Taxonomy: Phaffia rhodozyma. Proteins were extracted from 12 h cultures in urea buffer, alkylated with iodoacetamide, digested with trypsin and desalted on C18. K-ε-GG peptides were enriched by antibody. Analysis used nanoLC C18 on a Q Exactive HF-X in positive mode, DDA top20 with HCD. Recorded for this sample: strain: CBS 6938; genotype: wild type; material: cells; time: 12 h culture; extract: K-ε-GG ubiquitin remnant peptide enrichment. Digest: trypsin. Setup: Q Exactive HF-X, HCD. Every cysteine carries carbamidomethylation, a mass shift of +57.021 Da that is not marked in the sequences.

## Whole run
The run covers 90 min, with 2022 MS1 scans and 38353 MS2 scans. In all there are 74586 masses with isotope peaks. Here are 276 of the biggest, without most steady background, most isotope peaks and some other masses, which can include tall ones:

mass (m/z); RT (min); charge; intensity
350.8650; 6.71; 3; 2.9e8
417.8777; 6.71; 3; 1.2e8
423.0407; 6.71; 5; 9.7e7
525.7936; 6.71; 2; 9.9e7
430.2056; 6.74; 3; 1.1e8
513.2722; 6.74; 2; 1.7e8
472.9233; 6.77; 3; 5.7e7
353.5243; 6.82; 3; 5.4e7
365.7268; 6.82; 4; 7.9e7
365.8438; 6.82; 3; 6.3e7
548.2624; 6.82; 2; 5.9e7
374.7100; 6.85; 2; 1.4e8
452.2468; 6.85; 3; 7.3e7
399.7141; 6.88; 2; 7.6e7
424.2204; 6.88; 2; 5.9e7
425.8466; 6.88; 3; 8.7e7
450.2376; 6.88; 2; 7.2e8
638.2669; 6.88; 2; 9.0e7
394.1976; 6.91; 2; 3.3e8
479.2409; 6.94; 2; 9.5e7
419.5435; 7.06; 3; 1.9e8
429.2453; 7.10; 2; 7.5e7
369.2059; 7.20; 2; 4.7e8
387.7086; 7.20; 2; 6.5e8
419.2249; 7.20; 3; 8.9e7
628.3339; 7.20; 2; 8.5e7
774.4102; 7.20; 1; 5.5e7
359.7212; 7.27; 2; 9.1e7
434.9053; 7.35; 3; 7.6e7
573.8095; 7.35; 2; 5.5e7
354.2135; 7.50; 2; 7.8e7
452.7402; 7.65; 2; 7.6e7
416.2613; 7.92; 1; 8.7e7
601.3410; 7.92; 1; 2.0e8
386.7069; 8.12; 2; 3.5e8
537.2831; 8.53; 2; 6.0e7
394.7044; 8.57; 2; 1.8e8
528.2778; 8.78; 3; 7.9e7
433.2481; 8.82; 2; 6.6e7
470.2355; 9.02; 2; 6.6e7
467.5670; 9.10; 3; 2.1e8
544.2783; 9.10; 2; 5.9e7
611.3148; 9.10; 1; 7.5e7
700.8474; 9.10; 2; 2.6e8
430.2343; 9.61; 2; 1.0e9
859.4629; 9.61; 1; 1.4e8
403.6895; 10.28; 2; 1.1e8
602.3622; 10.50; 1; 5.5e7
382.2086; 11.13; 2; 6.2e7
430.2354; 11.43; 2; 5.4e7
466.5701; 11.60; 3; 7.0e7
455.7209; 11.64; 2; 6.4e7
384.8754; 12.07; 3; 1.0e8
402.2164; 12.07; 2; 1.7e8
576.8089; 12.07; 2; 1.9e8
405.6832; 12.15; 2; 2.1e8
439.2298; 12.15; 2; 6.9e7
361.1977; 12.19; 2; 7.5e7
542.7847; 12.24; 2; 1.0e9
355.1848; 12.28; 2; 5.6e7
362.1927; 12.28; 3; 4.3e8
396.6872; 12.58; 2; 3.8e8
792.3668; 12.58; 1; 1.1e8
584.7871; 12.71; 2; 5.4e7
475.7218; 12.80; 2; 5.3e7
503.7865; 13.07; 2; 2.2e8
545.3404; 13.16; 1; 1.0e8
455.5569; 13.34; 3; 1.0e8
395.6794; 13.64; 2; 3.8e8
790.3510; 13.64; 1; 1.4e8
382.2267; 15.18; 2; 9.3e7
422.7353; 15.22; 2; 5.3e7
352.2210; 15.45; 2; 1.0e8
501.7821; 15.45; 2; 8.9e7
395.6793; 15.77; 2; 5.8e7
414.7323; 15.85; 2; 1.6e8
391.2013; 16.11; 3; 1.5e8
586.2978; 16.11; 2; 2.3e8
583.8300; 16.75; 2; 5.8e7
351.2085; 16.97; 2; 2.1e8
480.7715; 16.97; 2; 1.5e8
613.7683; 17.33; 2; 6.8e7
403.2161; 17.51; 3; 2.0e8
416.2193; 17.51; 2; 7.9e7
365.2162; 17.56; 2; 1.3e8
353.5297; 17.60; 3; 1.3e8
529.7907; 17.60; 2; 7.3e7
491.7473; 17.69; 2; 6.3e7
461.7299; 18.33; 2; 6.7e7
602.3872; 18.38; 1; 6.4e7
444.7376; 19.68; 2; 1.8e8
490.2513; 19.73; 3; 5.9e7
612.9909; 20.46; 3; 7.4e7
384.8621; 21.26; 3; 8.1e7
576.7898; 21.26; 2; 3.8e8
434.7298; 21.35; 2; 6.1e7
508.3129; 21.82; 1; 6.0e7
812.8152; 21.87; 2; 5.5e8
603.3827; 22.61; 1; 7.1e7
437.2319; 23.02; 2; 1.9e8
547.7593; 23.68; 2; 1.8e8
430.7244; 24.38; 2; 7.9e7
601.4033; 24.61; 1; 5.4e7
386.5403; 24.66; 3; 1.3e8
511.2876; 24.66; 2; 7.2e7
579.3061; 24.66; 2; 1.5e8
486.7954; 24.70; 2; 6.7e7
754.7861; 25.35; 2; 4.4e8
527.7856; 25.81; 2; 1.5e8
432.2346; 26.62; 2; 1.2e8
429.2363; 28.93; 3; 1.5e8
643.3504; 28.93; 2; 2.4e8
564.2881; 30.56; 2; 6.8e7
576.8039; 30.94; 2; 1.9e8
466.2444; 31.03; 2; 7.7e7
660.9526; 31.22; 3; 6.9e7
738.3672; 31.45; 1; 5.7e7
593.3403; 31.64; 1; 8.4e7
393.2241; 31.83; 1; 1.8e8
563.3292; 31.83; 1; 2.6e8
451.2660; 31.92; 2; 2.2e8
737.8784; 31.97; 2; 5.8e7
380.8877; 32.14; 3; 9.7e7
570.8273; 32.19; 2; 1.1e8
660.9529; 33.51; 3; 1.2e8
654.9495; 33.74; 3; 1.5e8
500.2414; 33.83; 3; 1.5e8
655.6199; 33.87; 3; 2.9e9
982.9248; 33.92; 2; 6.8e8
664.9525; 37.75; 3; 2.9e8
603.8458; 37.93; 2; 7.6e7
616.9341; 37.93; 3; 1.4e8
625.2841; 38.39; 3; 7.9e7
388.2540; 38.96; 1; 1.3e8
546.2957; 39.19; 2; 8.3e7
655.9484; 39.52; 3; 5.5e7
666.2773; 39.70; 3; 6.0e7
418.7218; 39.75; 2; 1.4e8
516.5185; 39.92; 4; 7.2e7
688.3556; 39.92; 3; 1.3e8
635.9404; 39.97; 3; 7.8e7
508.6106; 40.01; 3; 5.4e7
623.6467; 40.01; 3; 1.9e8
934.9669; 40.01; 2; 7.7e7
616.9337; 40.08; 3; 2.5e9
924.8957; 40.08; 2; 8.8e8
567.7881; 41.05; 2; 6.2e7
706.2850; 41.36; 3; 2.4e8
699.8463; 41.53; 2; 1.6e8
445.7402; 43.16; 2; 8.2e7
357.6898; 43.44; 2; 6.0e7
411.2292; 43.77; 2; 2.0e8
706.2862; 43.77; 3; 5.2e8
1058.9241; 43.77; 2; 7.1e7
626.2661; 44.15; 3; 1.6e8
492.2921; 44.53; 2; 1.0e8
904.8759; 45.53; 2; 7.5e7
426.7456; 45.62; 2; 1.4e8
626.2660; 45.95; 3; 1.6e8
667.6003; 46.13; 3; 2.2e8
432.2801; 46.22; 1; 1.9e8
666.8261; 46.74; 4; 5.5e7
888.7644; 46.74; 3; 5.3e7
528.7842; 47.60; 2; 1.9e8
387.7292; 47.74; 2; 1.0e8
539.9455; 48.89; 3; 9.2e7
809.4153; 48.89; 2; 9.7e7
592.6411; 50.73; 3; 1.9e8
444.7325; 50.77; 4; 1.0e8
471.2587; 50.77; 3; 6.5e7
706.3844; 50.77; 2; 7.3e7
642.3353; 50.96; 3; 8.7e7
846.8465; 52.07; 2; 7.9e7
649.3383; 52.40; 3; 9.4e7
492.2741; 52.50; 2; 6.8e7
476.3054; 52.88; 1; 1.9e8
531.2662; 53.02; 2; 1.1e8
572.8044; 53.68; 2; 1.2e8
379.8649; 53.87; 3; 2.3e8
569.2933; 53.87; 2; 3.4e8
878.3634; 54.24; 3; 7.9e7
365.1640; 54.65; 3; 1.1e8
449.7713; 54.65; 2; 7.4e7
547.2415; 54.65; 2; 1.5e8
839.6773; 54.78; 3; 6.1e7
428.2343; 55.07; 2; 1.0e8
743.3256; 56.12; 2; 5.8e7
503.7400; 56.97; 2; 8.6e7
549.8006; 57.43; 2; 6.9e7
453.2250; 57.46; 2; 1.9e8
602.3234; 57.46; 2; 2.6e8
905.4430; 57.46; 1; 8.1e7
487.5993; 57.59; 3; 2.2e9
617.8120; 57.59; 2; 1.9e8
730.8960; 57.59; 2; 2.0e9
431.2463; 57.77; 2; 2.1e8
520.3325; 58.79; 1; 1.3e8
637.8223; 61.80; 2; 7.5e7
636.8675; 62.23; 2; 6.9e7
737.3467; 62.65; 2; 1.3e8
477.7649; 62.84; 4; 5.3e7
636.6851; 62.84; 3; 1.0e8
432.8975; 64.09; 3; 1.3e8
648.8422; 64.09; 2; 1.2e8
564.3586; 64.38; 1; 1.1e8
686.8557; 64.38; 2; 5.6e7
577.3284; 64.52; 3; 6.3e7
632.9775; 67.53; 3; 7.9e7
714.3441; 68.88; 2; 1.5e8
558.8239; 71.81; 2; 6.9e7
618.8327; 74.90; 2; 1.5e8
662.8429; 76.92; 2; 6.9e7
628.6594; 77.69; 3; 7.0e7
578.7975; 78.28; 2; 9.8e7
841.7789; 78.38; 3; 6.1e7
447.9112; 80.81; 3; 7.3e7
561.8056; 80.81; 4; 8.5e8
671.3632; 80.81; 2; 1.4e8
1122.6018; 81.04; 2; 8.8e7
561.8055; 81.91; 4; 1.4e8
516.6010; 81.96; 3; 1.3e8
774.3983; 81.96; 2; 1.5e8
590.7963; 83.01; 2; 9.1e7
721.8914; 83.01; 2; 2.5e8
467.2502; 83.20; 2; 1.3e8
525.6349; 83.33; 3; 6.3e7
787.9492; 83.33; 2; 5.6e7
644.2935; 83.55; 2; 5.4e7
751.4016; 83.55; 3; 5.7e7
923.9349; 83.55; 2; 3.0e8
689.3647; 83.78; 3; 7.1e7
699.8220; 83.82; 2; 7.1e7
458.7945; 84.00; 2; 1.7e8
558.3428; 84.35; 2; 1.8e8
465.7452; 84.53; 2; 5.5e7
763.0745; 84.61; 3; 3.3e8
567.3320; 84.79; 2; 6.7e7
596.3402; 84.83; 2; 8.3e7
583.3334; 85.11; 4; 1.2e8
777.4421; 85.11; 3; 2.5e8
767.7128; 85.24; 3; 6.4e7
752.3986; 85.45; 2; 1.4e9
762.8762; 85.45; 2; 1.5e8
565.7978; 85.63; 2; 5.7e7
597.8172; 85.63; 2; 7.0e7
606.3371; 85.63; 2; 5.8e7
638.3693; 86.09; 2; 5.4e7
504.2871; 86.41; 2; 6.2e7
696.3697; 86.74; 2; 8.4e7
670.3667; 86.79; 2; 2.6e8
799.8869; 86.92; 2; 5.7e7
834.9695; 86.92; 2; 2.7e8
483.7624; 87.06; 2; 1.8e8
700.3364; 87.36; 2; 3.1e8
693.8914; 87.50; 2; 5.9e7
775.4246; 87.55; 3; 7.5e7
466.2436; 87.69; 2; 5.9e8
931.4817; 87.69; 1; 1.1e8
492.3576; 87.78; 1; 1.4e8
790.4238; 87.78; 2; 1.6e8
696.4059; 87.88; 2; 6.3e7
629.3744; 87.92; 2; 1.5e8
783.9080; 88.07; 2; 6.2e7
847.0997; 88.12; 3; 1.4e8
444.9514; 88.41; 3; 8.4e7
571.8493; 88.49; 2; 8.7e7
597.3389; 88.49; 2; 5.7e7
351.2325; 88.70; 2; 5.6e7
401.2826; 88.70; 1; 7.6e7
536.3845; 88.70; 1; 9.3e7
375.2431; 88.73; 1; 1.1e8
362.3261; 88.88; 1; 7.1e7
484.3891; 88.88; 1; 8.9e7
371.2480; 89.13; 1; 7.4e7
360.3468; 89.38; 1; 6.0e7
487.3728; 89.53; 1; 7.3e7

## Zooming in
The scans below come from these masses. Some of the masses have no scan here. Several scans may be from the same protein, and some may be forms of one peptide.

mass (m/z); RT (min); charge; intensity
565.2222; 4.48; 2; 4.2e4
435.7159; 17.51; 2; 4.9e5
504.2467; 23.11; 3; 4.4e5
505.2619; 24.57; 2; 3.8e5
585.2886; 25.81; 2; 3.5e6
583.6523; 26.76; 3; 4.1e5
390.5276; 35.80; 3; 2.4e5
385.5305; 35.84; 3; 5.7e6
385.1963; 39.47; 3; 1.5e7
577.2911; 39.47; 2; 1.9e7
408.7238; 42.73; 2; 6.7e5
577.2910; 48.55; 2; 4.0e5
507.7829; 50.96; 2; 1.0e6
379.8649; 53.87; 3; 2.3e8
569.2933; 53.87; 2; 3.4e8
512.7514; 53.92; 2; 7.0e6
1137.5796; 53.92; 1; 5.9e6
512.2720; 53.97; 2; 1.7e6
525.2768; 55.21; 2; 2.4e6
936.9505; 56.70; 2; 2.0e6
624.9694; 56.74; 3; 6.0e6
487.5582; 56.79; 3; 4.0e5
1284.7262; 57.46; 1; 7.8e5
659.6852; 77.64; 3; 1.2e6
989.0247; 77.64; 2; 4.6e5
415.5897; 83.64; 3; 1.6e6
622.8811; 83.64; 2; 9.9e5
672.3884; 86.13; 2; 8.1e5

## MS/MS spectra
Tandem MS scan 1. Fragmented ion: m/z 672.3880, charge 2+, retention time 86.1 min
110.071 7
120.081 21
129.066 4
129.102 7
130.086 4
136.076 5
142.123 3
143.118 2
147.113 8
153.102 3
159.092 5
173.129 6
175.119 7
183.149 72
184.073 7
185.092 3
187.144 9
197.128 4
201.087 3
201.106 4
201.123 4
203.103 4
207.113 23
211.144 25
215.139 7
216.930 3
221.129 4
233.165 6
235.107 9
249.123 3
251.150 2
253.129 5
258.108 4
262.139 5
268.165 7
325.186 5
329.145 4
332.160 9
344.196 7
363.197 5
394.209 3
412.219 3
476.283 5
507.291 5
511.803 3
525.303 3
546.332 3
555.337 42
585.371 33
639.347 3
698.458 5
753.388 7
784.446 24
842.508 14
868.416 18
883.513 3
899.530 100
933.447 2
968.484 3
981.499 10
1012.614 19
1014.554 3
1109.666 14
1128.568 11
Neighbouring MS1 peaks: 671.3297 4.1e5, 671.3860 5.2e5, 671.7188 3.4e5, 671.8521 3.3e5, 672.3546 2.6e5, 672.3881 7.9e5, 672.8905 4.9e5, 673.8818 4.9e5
First choice: SFPIGGSIPLSLR
Certainty: very strong
Close rivals: nothing close
Annotation: {"y1": 175.119, "y5": 585.371, "y6": 698.458, "y8": 842.508, "y9": 899.530, "y10": 1012.614, "y11": 1109.666, "y11++": 555.337, "b2": 235.107, "b3": 332.160, "y11-H2O++": 546.332, "a2": 207.113, "SI-CO internal": 173.129, "PI-CO internal": 183.149, "SI internal": 201.123, "PI internal": 211.144, "PIG internal": 268.165, "PIGG internal": 325.186, "PIGGS internal": 412.219, "PIGGSI internal": 525.303, "immonium F": 120.081}

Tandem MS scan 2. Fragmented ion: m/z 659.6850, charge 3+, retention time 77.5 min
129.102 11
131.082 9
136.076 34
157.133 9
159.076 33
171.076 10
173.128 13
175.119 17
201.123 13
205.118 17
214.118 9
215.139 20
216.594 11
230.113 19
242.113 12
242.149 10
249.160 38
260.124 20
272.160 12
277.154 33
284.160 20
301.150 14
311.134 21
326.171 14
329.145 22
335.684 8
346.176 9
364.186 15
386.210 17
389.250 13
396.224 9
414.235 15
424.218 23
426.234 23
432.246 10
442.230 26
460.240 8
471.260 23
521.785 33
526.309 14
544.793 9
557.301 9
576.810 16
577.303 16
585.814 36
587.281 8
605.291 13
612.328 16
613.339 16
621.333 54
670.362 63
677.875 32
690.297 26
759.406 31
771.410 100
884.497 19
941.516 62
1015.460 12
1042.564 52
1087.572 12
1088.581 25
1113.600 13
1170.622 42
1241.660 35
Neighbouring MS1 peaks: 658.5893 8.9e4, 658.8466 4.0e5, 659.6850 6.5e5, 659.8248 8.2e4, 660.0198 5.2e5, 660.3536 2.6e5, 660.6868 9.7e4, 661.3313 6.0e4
First choice: TGTSLYLAGATGLTGSHTLR
Certainty: very strong
Close rivals: nothing close
Annotation: {"y1": 175.119, "y3": 389.250, "y4": 526.309, "y5": 613.339, "y6": 670.362, "y6++": 335.684, "y7": 771.410, "y7++": 386.210, "y8": 884.497, "y9": 941.516, "y9++": 471.260, "y10": 1042.564, "y10++": 521.785, "y11": 1113.600, "y11++": 557.301, "y12": 1170.622, "y12++": 585.814, "y13": 1241.660, "y13++": 621.333, "y14++": 677.875, "y15++": 759.406, "b2": 159.076, "b3": 260.124, "b5": 460.240, "y12-H2O++": 576.810, "y12-NH3++": 577.303, "y13-H2O++": 612.328, "b3-H2O": 242.113, "b4-H2O": 329.145, "b5-H2O": 442.230, "b6-H2O": 605.291, "a2": 131.082, "a5": 432.246, "SL-CO internal": 173.128, "SL internal": 201.123, "LT internal": 215.139, "GAT internal": 230.113, "LAG internal": 242.149, "LY-CO internal": 249.160, "TGL internal": 272.160, "LY internal": 277.154, "AGAT internal": 301.150, "SLY-H2O internal": 346.176, "SLY internal": 364.186, "immonium Y": 136.076}

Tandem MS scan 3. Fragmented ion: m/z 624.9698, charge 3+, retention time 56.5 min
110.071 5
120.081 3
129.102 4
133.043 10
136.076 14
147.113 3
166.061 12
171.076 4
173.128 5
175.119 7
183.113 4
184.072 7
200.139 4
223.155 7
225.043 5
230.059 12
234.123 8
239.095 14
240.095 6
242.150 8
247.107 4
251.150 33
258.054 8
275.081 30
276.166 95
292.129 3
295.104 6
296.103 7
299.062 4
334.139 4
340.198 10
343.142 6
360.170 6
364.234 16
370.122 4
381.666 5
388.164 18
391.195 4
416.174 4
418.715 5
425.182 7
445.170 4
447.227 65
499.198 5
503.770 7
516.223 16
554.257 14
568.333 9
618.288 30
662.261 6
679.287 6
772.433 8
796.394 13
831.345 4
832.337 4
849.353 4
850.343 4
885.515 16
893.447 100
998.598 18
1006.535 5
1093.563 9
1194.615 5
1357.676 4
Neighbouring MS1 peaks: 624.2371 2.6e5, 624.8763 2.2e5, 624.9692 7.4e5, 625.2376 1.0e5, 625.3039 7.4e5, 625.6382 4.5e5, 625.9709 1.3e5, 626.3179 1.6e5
First choice: CNIQYTSLPK(+114.04)YDTR
Certainty: very strong
Close rivals: nothing close
Annotation: {"y1": 175.119, "y2": 276.166, "y3": 391.195, "y4": 554.257, "y5": 796.394, "y6": 893.447, "y6++": 447.227, "y7": 1006.535, "y7++": 503.770, "y8": 1093.563, "y9": 1194.615, "y10": 1357.676, "b2": 275.081, "b3": 388.164, "b4": 516.223, "b5": 679.287, "b2-NH3": 258.054, "b4-NH3": 499.198, "b5-NH3": 662.261, "b7-H2O": 849.353, "b7-NH3": 850.343, "a1": 133.043, "a3": 360.170, "IQ internal": 242.150, "QY internal": 292.129, "PK(+114.04) internal": 340.198, "PK(+114.04)YD internal": 618.288, "immonium Y": 136.076}

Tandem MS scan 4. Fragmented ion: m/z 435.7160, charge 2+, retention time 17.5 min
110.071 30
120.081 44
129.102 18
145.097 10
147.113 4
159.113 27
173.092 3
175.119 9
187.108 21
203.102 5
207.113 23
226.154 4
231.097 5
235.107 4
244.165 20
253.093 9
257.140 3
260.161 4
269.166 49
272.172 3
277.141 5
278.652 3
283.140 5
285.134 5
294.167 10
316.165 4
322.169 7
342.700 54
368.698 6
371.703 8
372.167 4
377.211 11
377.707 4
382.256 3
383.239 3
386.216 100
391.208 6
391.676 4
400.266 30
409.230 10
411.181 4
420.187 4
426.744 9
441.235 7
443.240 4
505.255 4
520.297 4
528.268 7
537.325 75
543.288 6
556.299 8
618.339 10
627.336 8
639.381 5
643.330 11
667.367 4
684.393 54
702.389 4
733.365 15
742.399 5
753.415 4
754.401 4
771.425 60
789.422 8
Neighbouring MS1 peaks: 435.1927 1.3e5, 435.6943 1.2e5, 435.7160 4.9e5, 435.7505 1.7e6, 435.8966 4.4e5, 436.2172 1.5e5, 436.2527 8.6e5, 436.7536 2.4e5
First choice: HDLAQMR
Certainty: strong
Close rivals: nothing close
Annotation: {"y1": 175.119, "y4": 505.255, "y5": 618.339, "y6": 733.365, "b2": 253.093, "b5++": 283.140, "immonium H": 110.071}

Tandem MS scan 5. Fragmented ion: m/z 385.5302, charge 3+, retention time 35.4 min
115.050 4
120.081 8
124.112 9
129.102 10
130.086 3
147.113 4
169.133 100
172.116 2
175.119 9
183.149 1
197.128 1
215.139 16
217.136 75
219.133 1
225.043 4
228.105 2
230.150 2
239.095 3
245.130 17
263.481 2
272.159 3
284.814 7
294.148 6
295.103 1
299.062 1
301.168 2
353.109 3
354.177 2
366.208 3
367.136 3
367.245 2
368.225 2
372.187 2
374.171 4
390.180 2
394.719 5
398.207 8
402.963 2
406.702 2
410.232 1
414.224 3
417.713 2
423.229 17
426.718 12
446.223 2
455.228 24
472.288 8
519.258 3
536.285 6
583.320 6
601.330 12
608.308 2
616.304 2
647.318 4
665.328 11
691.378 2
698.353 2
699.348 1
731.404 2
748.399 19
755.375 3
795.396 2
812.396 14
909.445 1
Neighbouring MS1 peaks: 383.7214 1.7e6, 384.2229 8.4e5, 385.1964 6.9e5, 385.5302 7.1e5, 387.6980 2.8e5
First choice: LMPFEK(+114.04)M(+15.99)K picked at isotope +1
Certainty: very strong
Close rivals: nothing close
Annotation: {"y1": 147.113, "y2": 294.148, "y3": 536.285, "y4": 665.328, "y5": 812.396, "y5++": 406.702, "y6": 909.445, "y6++": 455.228, "b2": 245.130, "y1-H2O": 129.102, "y1-NH3": 130.086, "y2-CH4SO": 230.150, "y3-CH4SO": 472.288, "y3-NH3": 519.258, "y4-CH4SO": 601.330, "y4-H2O": 647.318, "y5-CH4SO": 748.399, "y6-CH4SO++": 423.229, "y6-H2O++": 446.223, "a2": 217.136, "PFE internal": 374.171, "PFEK(+114.04) internal": 616.304, "immonium F": 120.081}

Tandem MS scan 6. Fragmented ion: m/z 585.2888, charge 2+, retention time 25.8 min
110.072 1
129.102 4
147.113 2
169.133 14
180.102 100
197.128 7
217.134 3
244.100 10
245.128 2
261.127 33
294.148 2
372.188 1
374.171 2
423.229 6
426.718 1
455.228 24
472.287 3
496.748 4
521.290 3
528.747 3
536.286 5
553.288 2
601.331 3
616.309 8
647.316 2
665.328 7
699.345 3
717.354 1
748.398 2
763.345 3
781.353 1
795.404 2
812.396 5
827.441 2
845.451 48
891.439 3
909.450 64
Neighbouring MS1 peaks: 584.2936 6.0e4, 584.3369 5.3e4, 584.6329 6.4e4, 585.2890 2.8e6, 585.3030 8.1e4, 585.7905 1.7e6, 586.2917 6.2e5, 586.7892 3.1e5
First choice: LM(+15.99)PFEK(+114.04)M(+15.99)K
Certainty: very strong
Close rivals: nothing close
Annotation: {"y1": 147.113, "y2": 294.148, "y3": 536.286, "y4": 665.328, "y5": 812.396, "y6": 909.450, "y6++": 455.228, "y7++": 528.747, "b2": 261.127, "y1-H2O": 129.102, "y3-CH4SO": 472.287, "y4-CH4SO": 601.331, "y4-H2O": 647.316, "y5-CH4SO": 748.398, "y6-CH4SO": 845.451, "y6-H2O": 891.439, "y6-CH4SO++": 423.229, "y7-CH4SO++": 496.748, "b2-CH4SO": 197.128, "parent-CH4SO++": 553.288, "PFE internal": 374.171, "PFEK(+114.04) internal": 616.309, "PFEK(+114.04)M(+15.99) internal": 763.345}

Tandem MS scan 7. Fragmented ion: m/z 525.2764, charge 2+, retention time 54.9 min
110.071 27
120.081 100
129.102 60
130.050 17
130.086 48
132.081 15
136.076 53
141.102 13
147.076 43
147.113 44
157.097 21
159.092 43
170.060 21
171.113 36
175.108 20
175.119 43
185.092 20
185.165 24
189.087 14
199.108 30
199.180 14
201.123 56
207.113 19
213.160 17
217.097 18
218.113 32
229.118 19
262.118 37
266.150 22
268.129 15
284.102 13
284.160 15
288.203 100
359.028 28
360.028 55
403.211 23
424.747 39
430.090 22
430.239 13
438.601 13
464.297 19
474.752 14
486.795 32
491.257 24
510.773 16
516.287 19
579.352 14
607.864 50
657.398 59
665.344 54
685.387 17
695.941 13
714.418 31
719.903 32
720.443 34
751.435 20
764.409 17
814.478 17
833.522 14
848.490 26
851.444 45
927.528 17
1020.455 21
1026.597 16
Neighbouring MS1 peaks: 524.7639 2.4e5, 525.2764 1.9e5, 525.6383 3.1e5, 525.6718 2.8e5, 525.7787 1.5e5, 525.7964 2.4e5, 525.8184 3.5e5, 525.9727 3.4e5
First choice: TPSVYVPMR
Certainty: very strong
Close rivals: nothing close
Annotation: {"y1": 175.119, "y3": 403.211, "y5": 665.344, "y6": 764.409, "y7": 851.444, "y8++": 474.752, "b2": 199.108, "b3-H2O": 268.129, "a2": 171.113, "immonium Y": 136.076}

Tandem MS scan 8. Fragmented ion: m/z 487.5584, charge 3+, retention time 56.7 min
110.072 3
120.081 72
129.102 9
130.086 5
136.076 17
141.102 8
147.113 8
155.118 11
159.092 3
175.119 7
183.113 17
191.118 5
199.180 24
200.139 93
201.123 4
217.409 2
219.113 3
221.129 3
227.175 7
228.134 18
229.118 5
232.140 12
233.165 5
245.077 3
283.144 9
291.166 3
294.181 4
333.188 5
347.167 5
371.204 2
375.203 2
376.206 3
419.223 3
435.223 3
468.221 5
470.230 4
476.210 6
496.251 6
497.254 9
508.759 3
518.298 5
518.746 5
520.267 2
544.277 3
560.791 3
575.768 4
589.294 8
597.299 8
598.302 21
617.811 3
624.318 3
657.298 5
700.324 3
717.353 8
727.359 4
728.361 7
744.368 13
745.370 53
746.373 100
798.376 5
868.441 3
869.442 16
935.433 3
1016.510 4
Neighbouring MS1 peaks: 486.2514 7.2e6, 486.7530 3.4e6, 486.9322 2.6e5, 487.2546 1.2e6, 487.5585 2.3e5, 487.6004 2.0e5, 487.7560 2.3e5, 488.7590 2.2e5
First choice: FYNTHNENFFK
Certainty: very strong
Close rivals: nothing close
Annotation: {"y1": 147.113, "y2": 294.181, "y3++": 221.129, "y6": 798.376, "y7": 935.433, "y7++": 468.221, "y8++": 518.746, "y9++": 575.768, "y10++": 657.298, "y1-H2O": 129.102, "y1-NH3": 130.086, "a2": 283.144, "immonium H": 110.072, "immonium F": 120.081, "immonium Y": 136.076}
Probable co-eluting peptide: NIFTYGTR (2+), giving y1 175.119, b2 228.134, y3 333.188, b3 375.203, y4 496.251, y5 597.299, y6 744.368

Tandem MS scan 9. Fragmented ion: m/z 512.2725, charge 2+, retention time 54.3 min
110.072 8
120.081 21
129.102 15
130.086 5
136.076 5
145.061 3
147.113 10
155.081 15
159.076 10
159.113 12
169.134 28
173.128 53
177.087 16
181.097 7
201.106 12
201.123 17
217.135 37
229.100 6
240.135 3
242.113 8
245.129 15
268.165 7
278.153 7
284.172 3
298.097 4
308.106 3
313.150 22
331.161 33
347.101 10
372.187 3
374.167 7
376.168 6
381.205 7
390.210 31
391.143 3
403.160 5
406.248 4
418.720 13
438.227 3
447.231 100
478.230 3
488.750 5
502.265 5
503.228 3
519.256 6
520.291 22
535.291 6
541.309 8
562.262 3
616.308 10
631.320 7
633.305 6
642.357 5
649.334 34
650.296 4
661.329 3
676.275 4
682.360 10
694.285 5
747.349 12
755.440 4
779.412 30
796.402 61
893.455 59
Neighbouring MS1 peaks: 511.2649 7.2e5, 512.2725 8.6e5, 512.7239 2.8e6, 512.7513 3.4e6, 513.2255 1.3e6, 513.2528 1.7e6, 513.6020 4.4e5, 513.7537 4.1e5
First choice: LMPFEKMK
Certainty: very strong
Close rivals: nothing close
Annotation: {"y1": 147.113, "y2": 278.153, "y3": 406.248, "y4": 535.291, "y5": 682.360, "y6": 779.412, "y6++": 390.210, "b2": 245.129, "y1-H2O": 129.102, "y1-NH3": 130.086, "y6-H2O++": 381.205, "a2": 217.135, "MPF internal": 376.168, "PFEK internal": 502.265, "PFEKM internal": 633.305, "immonium F": 120.081}

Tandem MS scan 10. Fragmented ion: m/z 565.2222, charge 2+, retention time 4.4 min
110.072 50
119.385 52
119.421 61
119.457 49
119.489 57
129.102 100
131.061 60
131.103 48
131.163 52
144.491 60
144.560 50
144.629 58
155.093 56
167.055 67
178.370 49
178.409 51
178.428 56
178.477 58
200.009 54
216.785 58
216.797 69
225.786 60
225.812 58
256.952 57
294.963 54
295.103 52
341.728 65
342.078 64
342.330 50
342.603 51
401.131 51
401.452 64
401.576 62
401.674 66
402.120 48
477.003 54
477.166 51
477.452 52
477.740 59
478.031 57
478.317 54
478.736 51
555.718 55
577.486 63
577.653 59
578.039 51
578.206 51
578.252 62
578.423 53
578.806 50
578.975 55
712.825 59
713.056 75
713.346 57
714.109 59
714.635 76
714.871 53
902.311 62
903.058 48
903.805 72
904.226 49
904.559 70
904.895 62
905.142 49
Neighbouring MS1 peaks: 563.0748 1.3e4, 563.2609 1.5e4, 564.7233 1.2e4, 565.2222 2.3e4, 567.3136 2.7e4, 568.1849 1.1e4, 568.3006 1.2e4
First choice: no peptide assigned

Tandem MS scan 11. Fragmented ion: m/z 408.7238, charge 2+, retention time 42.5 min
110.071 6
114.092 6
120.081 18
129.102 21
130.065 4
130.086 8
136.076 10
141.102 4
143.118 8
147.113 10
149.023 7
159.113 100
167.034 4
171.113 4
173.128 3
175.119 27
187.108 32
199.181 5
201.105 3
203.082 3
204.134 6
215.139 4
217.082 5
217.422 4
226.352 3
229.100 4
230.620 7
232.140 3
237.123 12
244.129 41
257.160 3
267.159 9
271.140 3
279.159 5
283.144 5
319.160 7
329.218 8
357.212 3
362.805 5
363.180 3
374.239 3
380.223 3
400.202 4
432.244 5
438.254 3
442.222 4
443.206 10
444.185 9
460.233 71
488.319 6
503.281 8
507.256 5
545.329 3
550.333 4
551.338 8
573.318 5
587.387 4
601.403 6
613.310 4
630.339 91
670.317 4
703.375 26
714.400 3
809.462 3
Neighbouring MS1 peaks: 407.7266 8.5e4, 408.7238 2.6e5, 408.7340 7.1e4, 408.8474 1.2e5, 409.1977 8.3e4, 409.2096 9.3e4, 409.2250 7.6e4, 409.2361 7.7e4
First choice: SVGLPMGR
Certainty: very strong
Close rivals: nothing close
Annotation: {"y1": 175.119, "y2": 232.140, "y3": 363.180, "y4": 460.233, "y4++": 230.620, "y5": 573.318, "y6": 630.339, "b2": 187.108, "b3": 244.129, "b4": 357.212, "y4-H2O": 442.222, "y4-NH3": 443.206, "y6-NH3": 613.310, "a2": 159.113, "a4": 329.218, "GL-CO internal": 143.118, "GL internal": 171.113, "PM-CO internal": 201.105, "PM internal": 229.100}

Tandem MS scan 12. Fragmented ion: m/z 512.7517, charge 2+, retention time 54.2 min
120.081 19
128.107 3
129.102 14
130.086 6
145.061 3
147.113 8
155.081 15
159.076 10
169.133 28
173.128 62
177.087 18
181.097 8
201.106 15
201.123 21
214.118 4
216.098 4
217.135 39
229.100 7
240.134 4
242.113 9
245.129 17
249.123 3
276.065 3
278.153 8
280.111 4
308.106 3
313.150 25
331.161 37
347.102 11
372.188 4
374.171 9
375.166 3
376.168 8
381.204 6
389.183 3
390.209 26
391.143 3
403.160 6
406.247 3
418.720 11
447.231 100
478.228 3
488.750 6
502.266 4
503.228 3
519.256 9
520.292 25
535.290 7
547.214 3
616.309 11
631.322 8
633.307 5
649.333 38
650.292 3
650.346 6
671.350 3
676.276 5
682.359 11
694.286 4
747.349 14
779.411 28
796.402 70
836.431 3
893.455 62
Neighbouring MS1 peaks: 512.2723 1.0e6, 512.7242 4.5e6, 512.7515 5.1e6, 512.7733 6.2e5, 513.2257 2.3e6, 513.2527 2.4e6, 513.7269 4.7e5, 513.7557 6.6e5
First choice: MPFEK(+114.04)MK
Certainty: very strong
Close rivals: nothing close
Annotation: {"y1": 147.113, "y2": 278.153, "y3": 520.292, "y4": 649.333, "y5": 796.402, "y6": 893.455, "y6++": 447.231, "b2": 229.100, "b3": 376.168, "b5": 747.349, "y1-H2O": 129.102, "y1-NH3": 130.086, "y4-H2O": 631.322, "a2": 201.106, "PF-CO internal": 217.135, "PF internal": 245.129, "EK(+114.04) internal": 372.188, "PFE internal": 374.171, "EK(+114.04)M internal": 503.228, "FEK(+114.04) internal": 519.256, "PFEK(+114.04) internal": 616.309, "FEK(+114.04)M internal": 650.292, "immonium F": 120.081}

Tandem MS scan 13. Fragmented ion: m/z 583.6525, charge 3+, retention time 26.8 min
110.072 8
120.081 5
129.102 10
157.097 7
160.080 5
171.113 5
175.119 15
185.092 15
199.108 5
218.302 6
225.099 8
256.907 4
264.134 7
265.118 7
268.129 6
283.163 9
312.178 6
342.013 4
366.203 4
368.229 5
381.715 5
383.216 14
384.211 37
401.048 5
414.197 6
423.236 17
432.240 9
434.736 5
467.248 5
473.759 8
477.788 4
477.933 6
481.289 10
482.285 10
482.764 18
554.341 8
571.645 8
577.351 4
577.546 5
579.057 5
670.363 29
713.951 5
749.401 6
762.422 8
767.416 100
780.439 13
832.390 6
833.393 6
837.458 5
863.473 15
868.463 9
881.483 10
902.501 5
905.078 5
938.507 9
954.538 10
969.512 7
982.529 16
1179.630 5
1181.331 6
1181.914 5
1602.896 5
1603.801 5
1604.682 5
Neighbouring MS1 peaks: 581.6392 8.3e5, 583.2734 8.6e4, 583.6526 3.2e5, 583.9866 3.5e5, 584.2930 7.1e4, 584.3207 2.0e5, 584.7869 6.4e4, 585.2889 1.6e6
First choice: RPINTPTTTPSTVAHR
Certainty: very strong
Close rivals: nothing close
Annotation: {"y1": 175.119, "y2": 312.178, "y3": 383.216, "y4": 482.285, "y6": 670.363, "y7": 767.416, "y7++": 384.211, "y8": 868.463, "y8++": 434.736, "y9": 969.512, "b4": 481.289, "b7": 780.439, "b8": 881.483, "b9": 982.529, "y7-H2O": 749.401, "b7-H2O": 762.422, "b7-H2O++": 381.715, "b8-H2O": 863.473, "b8-H2O++": 432.240, "b9-H2O++": 482.764, "a9": 954.538, "PS-CO internal": 157.097, "VA internal": 171.113, "PS internal": 185.092, "TP internal": 199.108, "NTPT internal": 414.197, "immonium H": 110.072}

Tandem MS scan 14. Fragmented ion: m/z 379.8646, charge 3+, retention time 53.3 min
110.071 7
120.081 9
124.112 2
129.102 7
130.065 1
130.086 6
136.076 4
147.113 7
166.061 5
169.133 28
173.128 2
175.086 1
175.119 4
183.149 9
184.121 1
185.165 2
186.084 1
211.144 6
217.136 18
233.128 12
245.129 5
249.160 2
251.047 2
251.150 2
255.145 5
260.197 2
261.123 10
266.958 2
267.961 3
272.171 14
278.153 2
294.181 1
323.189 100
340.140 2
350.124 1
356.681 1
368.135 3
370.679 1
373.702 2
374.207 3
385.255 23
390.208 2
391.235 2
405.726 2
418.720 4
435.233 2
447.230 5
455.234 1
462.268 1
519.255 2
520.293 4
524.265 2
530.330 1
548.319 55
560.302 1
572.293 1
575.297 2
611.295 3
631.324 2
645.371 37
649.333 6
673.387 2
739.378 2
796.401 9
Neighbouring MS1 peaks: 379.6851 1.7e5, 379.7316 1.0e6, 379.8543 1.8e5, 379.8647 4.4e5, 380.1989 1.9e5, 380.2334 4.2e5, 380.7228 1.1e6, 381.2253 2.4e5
Compared with scan 12, this peptide measures about 113.08 Da heavier. Recurring here: that scan's y1, y2, y3, y4, y5 and y6++.
First choice: LMPFEK(+114.04)MK
Certainty: very strong
Close rivals: nothing close
Annotation: {"y1": 147.113, "y2": 278.153, "y3": 520.293, "y4": 649.333, "y5": 796.401, "y6++": 447.230, "b2": 245.129, "y1-H2O": 129.102, "y1-NH3": 130.086, "y2-NH3": 261.123, "y4-H2O": 631.324, "a2": 217.136, "immonium F": 120.081}

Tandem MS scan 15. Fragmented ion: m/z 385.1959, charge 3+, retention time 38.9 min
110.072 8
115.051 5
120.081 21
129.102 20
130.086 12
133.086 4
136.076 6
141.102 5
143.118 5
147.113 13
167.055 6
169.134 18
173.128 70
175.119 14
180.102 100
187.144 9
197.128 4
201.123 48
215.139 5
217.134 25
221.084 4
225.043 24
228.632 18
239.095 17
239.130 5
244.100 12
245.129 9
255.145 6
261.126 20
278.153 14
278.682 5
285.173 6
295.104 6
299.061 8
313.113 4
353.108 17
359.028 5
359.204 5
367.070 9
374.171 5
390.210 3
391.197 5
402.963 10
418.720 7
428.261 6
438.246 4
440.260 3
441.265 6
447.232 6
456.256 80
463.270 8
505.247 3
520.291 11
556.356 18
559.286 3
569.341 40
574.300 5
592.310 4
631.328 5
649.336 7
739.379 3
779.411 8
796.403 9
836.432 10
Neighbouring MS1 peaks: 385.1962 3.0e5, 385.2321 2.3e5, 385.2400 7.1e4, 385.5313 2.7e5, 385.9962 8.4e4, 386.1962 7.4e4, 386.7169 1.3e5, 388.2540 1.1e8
Against scan 6, the neutral mass is about 16.00 Da lighter. Shared peaks include scan 6's b2 and y1. Moved by the same mass, divided by the ion's charge: scan 6's y2 to 278.153, y3 to 520.291, y4 to 649.336, y5 to 796.403, y6++ to 447.232.
First choice: LM(+15.99)PFEK(+114.04)MK
Certainty: strong
Close rivals: nothing close
Annotation: {"y1": 147.113, "y2": 278.153, "y3": 520.291, "y4": 649.336, "y5": 796.403, "y6++": 447.232, "b2": 261.126, "b4": 505.247, "y1-H2O": 129.102, "y1-NH3": 130.086, "y4-H2O": 631.328, "b2-CH4SO": 197.128, "immonium F": 120.081}

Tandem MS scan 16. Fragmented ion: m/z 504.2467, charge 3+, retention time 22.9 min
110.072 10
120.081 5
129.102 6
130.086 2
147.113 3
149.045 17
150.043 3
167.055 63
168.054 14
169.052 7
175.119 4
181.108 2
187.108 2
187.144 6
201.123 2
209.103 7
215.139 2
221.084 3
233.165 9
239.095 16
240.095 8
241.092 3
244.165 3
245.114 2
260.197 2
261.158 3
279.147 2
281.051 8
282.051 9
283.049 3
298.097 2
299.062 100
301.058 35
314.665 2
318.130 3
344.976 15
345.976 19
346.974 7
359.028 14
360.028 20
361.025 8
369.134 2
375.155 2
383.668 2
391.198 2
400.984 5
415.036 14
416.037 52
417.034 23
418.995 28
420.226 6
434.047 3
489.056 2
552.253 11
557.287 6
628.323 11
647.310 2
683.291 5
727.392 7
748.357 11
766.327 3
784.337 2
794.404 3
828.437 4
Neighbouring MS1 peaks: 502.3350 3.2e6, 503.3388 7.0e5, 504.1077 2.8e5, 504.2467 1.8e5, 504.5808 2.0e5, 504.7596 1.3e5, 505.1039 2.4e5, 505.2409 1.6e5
First choice: HAQTNMTVAHCLK
Certainty: strong
Close rivals: nothing close
Annotation: {"y1": 147.113, "y2": 260.197, "y3": 420.226, "y4": 557.287, "y4++": 279.147, "y5": 628.323, "y5++": 314.665, "y6": 727.392, "y7": 828.437, "b2": 209.103, "b5": 552.253, "b6": 683.291, "b7": 784.337, "y1-H2O": 129.102, "y1-NH3": 130.086, "b7-H2O": 766.327, "b7-H2O++": 383.668, "a2": 181.108, "immonium H": 110.072}

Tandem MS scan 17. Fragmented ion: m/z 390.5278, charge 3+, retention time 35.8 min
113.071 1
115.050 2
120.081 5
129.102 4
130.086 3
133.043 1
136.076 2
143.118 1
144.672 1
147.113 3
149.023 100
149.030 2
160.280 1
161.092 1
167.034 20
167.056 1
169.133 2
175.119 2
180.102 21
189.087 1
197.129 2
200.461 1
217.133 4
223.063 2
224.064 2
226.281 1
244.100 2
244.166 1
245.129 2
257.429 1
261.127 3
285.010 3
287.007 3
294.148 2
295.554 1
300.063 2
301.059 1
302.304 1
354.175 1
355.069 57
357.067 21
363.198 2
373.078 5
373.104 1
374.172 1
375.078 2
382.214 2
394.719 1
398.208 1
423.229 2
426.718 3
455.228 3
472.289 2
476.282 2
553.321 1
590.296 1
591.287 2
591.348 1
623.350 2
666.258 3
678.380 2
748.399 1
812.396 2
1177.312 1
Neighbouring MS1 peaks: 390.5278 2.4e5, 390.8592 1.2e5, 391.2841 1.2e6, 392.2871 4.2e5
The same neutral mass as scan 6, in a different charge state, but 10 min later. Recurring here: that scan's b2, y1, y2, y5 and y6++.
First choice: LM(+15.99)PFEK(+114.04)M(+15.99)K
Certainty: strong
Close rivals: nothing close
Annotation: {"y1": 147.113, "y2": 294.148, "y5": 812.396, "y6++": 455.228, "b2": 261.127, "y1-H2O": 129.102, "y1-NH3": 130.086, "y3-CH4SO": 472.289, "y5-CH4SO": 748.399, "y6-CH4SO++": 423.229, "b2-CH4SO": 197.129, "immonium F": 120.081}

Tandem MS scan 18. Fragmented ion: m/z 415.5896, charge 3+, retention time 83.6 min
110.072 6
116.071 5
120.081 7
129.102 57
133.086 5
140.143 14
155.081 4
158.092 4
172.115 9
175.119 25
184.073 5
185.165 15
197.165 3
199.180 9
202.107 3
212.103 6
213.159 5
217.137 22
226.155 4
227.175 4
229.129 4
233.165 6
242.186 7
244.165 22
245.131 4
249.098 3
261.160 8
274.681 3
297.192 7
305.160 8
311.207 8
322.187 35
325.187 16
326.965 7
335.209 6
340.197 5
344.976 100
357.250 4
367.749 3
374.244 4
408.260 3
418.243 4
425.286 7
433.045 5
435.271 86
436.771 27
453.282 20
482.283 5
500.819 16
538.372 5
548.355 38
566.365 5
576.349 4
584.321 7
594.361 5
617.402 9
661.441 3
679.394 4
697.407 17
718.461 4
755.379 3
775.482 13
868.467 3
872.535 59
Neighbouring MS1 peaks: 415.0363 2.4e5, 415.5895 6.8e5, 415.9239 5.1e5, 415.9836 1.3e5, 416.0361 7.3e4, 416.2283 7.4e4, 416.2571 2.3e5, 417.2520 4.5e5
First choice: MLKPGGLILFR
Certainty: very strong
Close rivals: nothing close
Annotation: {"y1": 175.119, "y2": 322.187, "y3": 435.271, "y4": 548.355, "y4++": 274.681, "y5": 661.441, "y6": 718.461, "y7": 775.482, "y8": 872.535, "y8++": 436.771, "y9++": 500.819, "b2": 245.131, "b6": 584.321, "b7": 697.407, "y1-NH3": 158.092, "y2-NH3": 305.160, "y3-NH3": 418.243, "b7-H2O": 679.394, "b7-H2O++": 340.197, "b9-H2O++": 453.282, "a2": 217.137, "PG internal": 155.081, "LI-CO internal": 199.180, "PGG internal": 212.103, "KP internal": 226.155, "LI internal": 227.175, "LF-CO internal": 233.165, "LK internal": 242.186, "LF internal": 261.160, "PGGL internal": 325.187, "ILF internal": 374.244, "immonium F": 120.081}

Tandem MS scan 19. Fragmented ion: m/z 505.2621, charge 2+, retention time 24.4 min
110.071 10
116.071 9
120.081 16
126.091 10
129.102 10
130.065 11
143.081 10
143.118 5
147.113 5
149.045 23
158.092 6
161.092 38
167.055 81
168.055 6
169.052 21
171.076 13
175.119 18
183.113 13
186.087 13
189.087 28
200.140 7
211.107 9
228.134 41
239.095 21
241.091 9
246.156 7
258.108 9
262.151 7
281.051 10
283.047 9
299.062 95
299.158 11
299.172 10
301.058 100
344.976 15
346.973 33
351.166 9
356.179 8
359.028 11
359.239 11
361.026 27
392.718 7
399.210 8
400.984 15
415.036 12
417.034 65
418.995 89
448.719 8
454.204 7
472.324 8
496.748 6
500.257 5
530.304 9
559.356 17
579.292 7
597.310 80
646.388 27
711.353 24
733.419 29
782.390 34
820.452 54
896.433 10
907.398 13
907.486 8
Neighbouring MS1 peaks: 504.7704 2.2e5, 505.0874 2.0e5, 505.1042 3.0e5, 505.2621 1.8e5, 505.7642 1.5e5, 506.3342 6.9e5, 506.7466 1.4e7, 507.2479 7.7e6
First choice: none found
Several fragments fit a peptide of similar m/z: TSSSSSLIAR (2+), giving y1 175.119, b2 189.087, y2 246.156, y3 359.239, y4 472.324, y5 559.356, y6 646.388, y7 733.419, y8 820.452, y9 907.486

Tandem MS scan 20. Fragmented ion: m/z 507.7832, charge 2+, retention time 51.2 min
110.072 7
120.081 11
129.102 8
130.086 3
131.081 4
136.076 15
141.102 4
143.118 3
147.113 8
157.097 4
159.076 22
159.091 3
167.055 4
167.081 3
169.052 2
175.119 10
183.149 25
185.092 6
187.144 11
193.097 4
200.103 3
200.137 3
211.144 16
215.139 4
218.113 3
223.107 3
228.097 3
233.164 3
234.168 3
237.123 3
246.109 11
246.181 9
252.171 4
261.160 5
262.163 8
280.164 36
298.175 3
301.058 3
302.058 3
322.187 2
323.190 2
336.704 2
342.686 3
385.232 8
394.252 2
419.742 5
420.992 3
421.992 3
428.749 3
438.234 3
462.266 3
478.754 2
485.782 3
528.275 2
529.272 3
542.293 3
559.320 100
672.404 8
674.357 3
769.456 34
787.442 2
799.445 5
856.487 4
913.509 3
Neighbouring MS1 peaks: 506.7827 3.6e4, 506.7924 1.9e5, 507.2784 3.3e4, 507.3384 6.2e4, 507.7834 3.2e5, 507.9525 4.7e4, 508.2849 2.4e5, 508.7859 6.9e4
First choice: TGSPLPSLSR
Certainty: very strong
Close rivals: nothing close
Annotation: {"y1": 175.119, "y4": 462.266, "y5": 559.320, "y5++": 280.164, "y6": 672.404, "y6++": 336.704, "y7": 769.456, "y7++": 385.232, "y8": 856.487, "y8++": 428.749, "y9": 913.509, "b2": 159.076, "b3": 246.109, "y5-NH3": 542.293, "y8-H2O++": 419.742, "b3-H2O": 228.097, "b5-H2O": 438.234, "a2": 131.081, "a3": 218.113, "SP-CO internal": 157.097, "SP-H2O internal": 167.081, "PL-CO internal": 183.149, "SP internal": 185.092, "PL internal": 211.144, "SPL internal": 298.175}

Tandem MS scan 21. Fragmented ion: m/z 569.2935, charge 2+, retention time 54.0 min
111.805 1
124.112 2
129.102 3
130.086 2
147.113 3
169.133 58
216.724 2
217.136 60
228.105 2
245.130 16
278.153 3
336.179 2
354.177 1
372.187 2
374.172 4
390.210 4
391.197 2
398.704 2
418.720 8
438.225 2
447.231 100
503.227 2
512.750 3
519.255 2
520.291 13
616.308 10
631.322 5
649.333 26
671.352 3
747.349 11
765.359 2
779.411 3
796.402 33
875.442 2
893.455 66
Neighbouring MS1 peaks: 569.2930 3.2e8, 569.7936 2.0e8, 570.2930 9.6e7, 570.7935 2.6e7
The same neutral mass as scan 14, in a different charge state. The peaks in common include that scan's b2, y1, y2, y3, y4, y5 and y6++.
First choice: LMPFEK(+114.04)MK
Certainty: very strong
Close rivals: nothing close
Annotation: {"y1": 147.113, "y2": 278.153, "y3": 520.291, "y4": 649.333, "y5": 796.402, "y5++": 398.704, "y6": 893.455, "y6++": 447.231, "y7++": 512.750, "b2": 245.130, "y1-H2O": 129.102, "y1-NH3": 130.086, "y4-H2O": 631.322, "y6-H2O": 875.442, "y6-H2O++": 438.225, "a2": 217.136, "EK(+114.04)-H2O internal": 354.177, "EK(+114.04) internal": 372.187, "PFE internal": 374.172, "EK(+114.04)M internal": 503.227, "FEK(+114.04) internal": 519.255, "PFEK(+114.04) internal": 616.308, "PFEK(+114.04)M internal": 747.349}

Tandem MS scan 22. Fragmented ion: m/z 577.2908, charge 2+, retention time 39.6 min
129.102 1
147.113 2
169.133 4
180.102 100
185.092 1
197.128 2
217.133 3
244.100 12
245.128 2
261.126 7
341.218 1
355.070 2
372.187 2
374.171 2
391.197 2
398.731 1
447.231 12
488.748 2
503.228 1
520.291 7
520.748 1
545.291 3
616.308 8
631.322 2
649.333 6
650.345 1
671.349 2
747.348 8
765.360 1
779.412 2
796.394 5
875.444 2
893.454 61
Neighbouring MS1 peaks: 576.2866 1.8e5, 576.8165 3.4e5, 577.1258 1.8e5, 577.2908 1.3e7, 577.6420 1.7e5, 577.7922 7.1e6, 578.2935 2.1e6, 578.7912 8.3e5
Same neutral mass as scan 15, at another charge. Recurring here: that scan's b2, y1, y3, y4, y5 and y6++.
First choice: LM(+15.99)PFEK(+114.04)MK
Certainty: very strong
Close rivals: nothing close
Annotation: {"y1": 147.113, "y3": 520.291, "y4": 649.333, "y5": 796.394, "y6": 893.454, "y6++": 447.231, "y7++": 520.748, "b2": 261.126, "y1-H2O": 129.102, "y4-H2O": 631.322, "y6-H2O": 875.444, "y7-CH4SO++": 488.748, "b2-CH4SO": 197.128, "parent-CH4SO++": 545.291, "PFE internal": 374.171, "EK(+114.04)M internal": 503.228, "PFEK(+114.04) internal": 616.308, "PFEK(+114.04)M internal": 747.348}

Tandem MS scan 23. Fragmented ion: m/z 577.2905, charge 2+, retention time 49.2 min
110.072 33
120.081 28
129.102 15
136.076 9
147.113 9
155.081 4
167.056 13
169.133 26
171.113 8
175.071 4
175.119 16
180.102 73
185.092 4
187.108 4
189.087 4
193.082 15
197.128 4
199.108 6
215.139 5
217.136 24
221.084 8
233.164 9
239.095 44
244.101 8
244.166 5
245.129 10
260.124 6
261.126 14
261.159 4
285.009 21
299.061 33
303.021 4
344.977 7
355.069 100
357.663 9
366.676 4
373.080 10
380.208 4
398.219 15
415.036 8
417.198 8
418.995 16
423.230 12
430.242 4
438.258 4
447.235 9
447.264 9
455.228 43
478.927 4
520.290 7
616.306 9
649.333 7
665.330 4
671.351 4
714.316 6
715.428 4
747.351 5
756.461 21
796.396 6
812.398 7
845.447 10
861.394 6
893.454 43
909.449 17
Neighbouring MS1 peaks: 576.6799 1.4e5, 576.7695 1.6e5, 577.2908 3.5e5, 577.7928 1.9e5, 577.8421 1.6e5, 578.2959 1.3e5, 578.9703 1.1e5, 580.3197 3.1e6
Same neutral mass as scan 15, in a different charge state, but 10 min later. Shared peaks include scan 15's b2, y1, y3, y4, y5 and y6++.
First choice: LM(+15.99)PFEK(+114.04)MK
Certainty: strong
Close rivals: nothing close
Annotation: {"y1": 147.113, "y3": 520.290, "y4": 649.333, "y5": 796.396, "y6": 893.454, "y6++": 447.235, "b2": 261.126, "y1-H2O": 129.102, "b2-CH4SO": 197.128, "immonium F": 120.081}

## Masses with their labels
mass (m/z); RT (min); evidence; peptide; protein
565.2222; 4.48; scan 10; unlabelled; -
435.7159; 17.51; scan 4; HDLAQMR; Predicted methyltransferase (A0A0F7SMH5)
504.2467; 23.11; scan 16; HAQTNMTVAHCLK; Thioredoxin binding protein TBP-2/VDUP1 (A0A0F7SEU7)
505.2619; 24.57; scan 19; unlabelled; -
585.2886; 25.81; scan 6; LM(+15.99)PFEK(+114.04)M(+15.99)K; Thioredoxin binding protein TBP-2/VDUP1 (A0A0F7SEU7)
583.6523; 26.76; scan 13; RPINTPTTTPSTVAHR; Serine/threonine kinase TIP30/CC3 (A0A0F7SJN6)
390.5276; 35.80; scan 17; LM(+15.99)PFEK(+114.04)M(+15.99)K; Thioredoxin binding protein TBP-2/VDUP1 (A0A0F7SEU7)
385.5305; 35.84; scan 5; LMPFEK(+114.04)M(+15.99)K picked at isotope +1; Thioredoxin binding protein TBP-2/VDUP1 (A0A0F7SEU7)
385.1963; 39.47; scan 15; LM(+15.99)PFEK(+114.04)MK; Thioredoxin binding protein TBP-2/VDUP1 (A0A0F7SEU7)
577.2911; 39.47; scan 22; LM(+15.99)PFEK(+114.04)MK; Thioredoxin binding protein TBP-2/VDUP1 (A0A0F7SEU7)
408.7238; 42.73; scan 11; SVGLPMGR; Serine/threonine kinase TIP30/CC3 (A0A0F7SJN6)
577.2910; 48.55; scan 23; LM(+15.99)PFEK(+114.04)MK; Thioredoxin binding protein TBP-2/VDUP1 (A0A0F7SEU7)
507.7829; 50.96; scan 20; TGSPLPSLSR; Thioredoxin binding protein TBP-2/VDUP1 (A0A0F7SEU7)
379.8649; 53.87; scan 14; LMPFEK(+114.04)MK; Thioredoxin binding protein TBP-2/VDUP1 (A0A0F7SEU7)
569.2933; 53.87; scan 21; LMPFEK(+114.04)MK; Thioredoxin binding protein TBP-2/VDUP1 (A0A0F7SEU7)
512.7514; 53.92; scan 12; MPFEK(+114.04)MK; Thioredoxin binding protein TBP-2/VDUP1 (A0A0F7SEU7)
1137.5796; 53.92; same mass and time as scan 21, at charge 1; LMPFEK(+114.04)MK; Thioredoxin binding protein TBP-2/VDUP1 (A0A0F7SEU7)
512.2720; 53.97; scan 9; LMPFEKMK; Thioredoxin binding protein TBP-2/VDUP1 (A0A0F7SEU7)
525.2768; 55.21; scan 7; TPSVYVPMR; Thioredoxin binding protein TBP-2/VDUP1 (A0A0F7SEU7)
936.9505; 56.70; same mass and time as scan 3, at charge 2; CNIQYTSLPK(+114.04)YDTR; Thioredoxin binding protein TBP-2/VDUP1 (A0A0F7SEU7)
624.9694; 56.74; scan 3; CNIQYTSLPK(+114.04)YDTR; Thioredoxin binding protein TBP-2/VDUP1 (A0A0F7SEU7)
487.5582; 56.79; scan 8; FYNTHNENFFK; Predicted methyltransferase (A0A0F7SMH5)
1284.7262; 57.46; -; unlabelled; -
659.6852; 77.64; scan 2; TGTSLYLAGATGLTGSHTLR; Serine/threonine kinase TIP30/CC3 (A0A0F7SJN6)
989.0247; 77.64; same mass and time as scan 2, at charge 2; TGTSLYLAGATGLTGSHTLR; Serine/threonine kinase TIP30/CC3 (A0A0F7SJN6)
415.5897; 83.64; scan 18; MLKPGGLILFR; Predicted methyltransferase (A0A0F7SMH5)
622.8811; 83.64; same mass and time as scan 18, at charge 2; MLKPGGLILFR; Predicted methyltransferase (A0A0F7SMH5)
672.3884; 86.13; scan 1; SFPIGGSIPLSLR; Thioredoxin binding protein TBP-2/VDUP1 (A0A0F7SEU7)

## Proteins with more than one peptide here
- Scans 1, 3, 5, 6, 7, 9, 12, 14, 15, 16, 17, 20, 21, 22 and 23: 7 peptides of Thioredoxin binding protein TBP-2/VDUP1 (A0A0F7SEU7, Phaffia rhodozyma). These scans cover residues 186-194, 348-368, 480-492, 529-542 and 618-627 of its 630 residues.
- Scans 2, 11 and 13: 3 peptides of Serine/threonine kinase TIP30/CC3 (A0A0F7SJN6, Phaffia rhodozyma). These scans cover residues 2-21, 37-52 and 190-197 of its 234 residues.
- Scans 4, 8 and 18: 3 peptides of Predicted methyltransferase (A0A0F7SMH5, Phaffia rhodozyma). These scans cover residues 126-136, 262-272 and 277-283 of its 479 residues.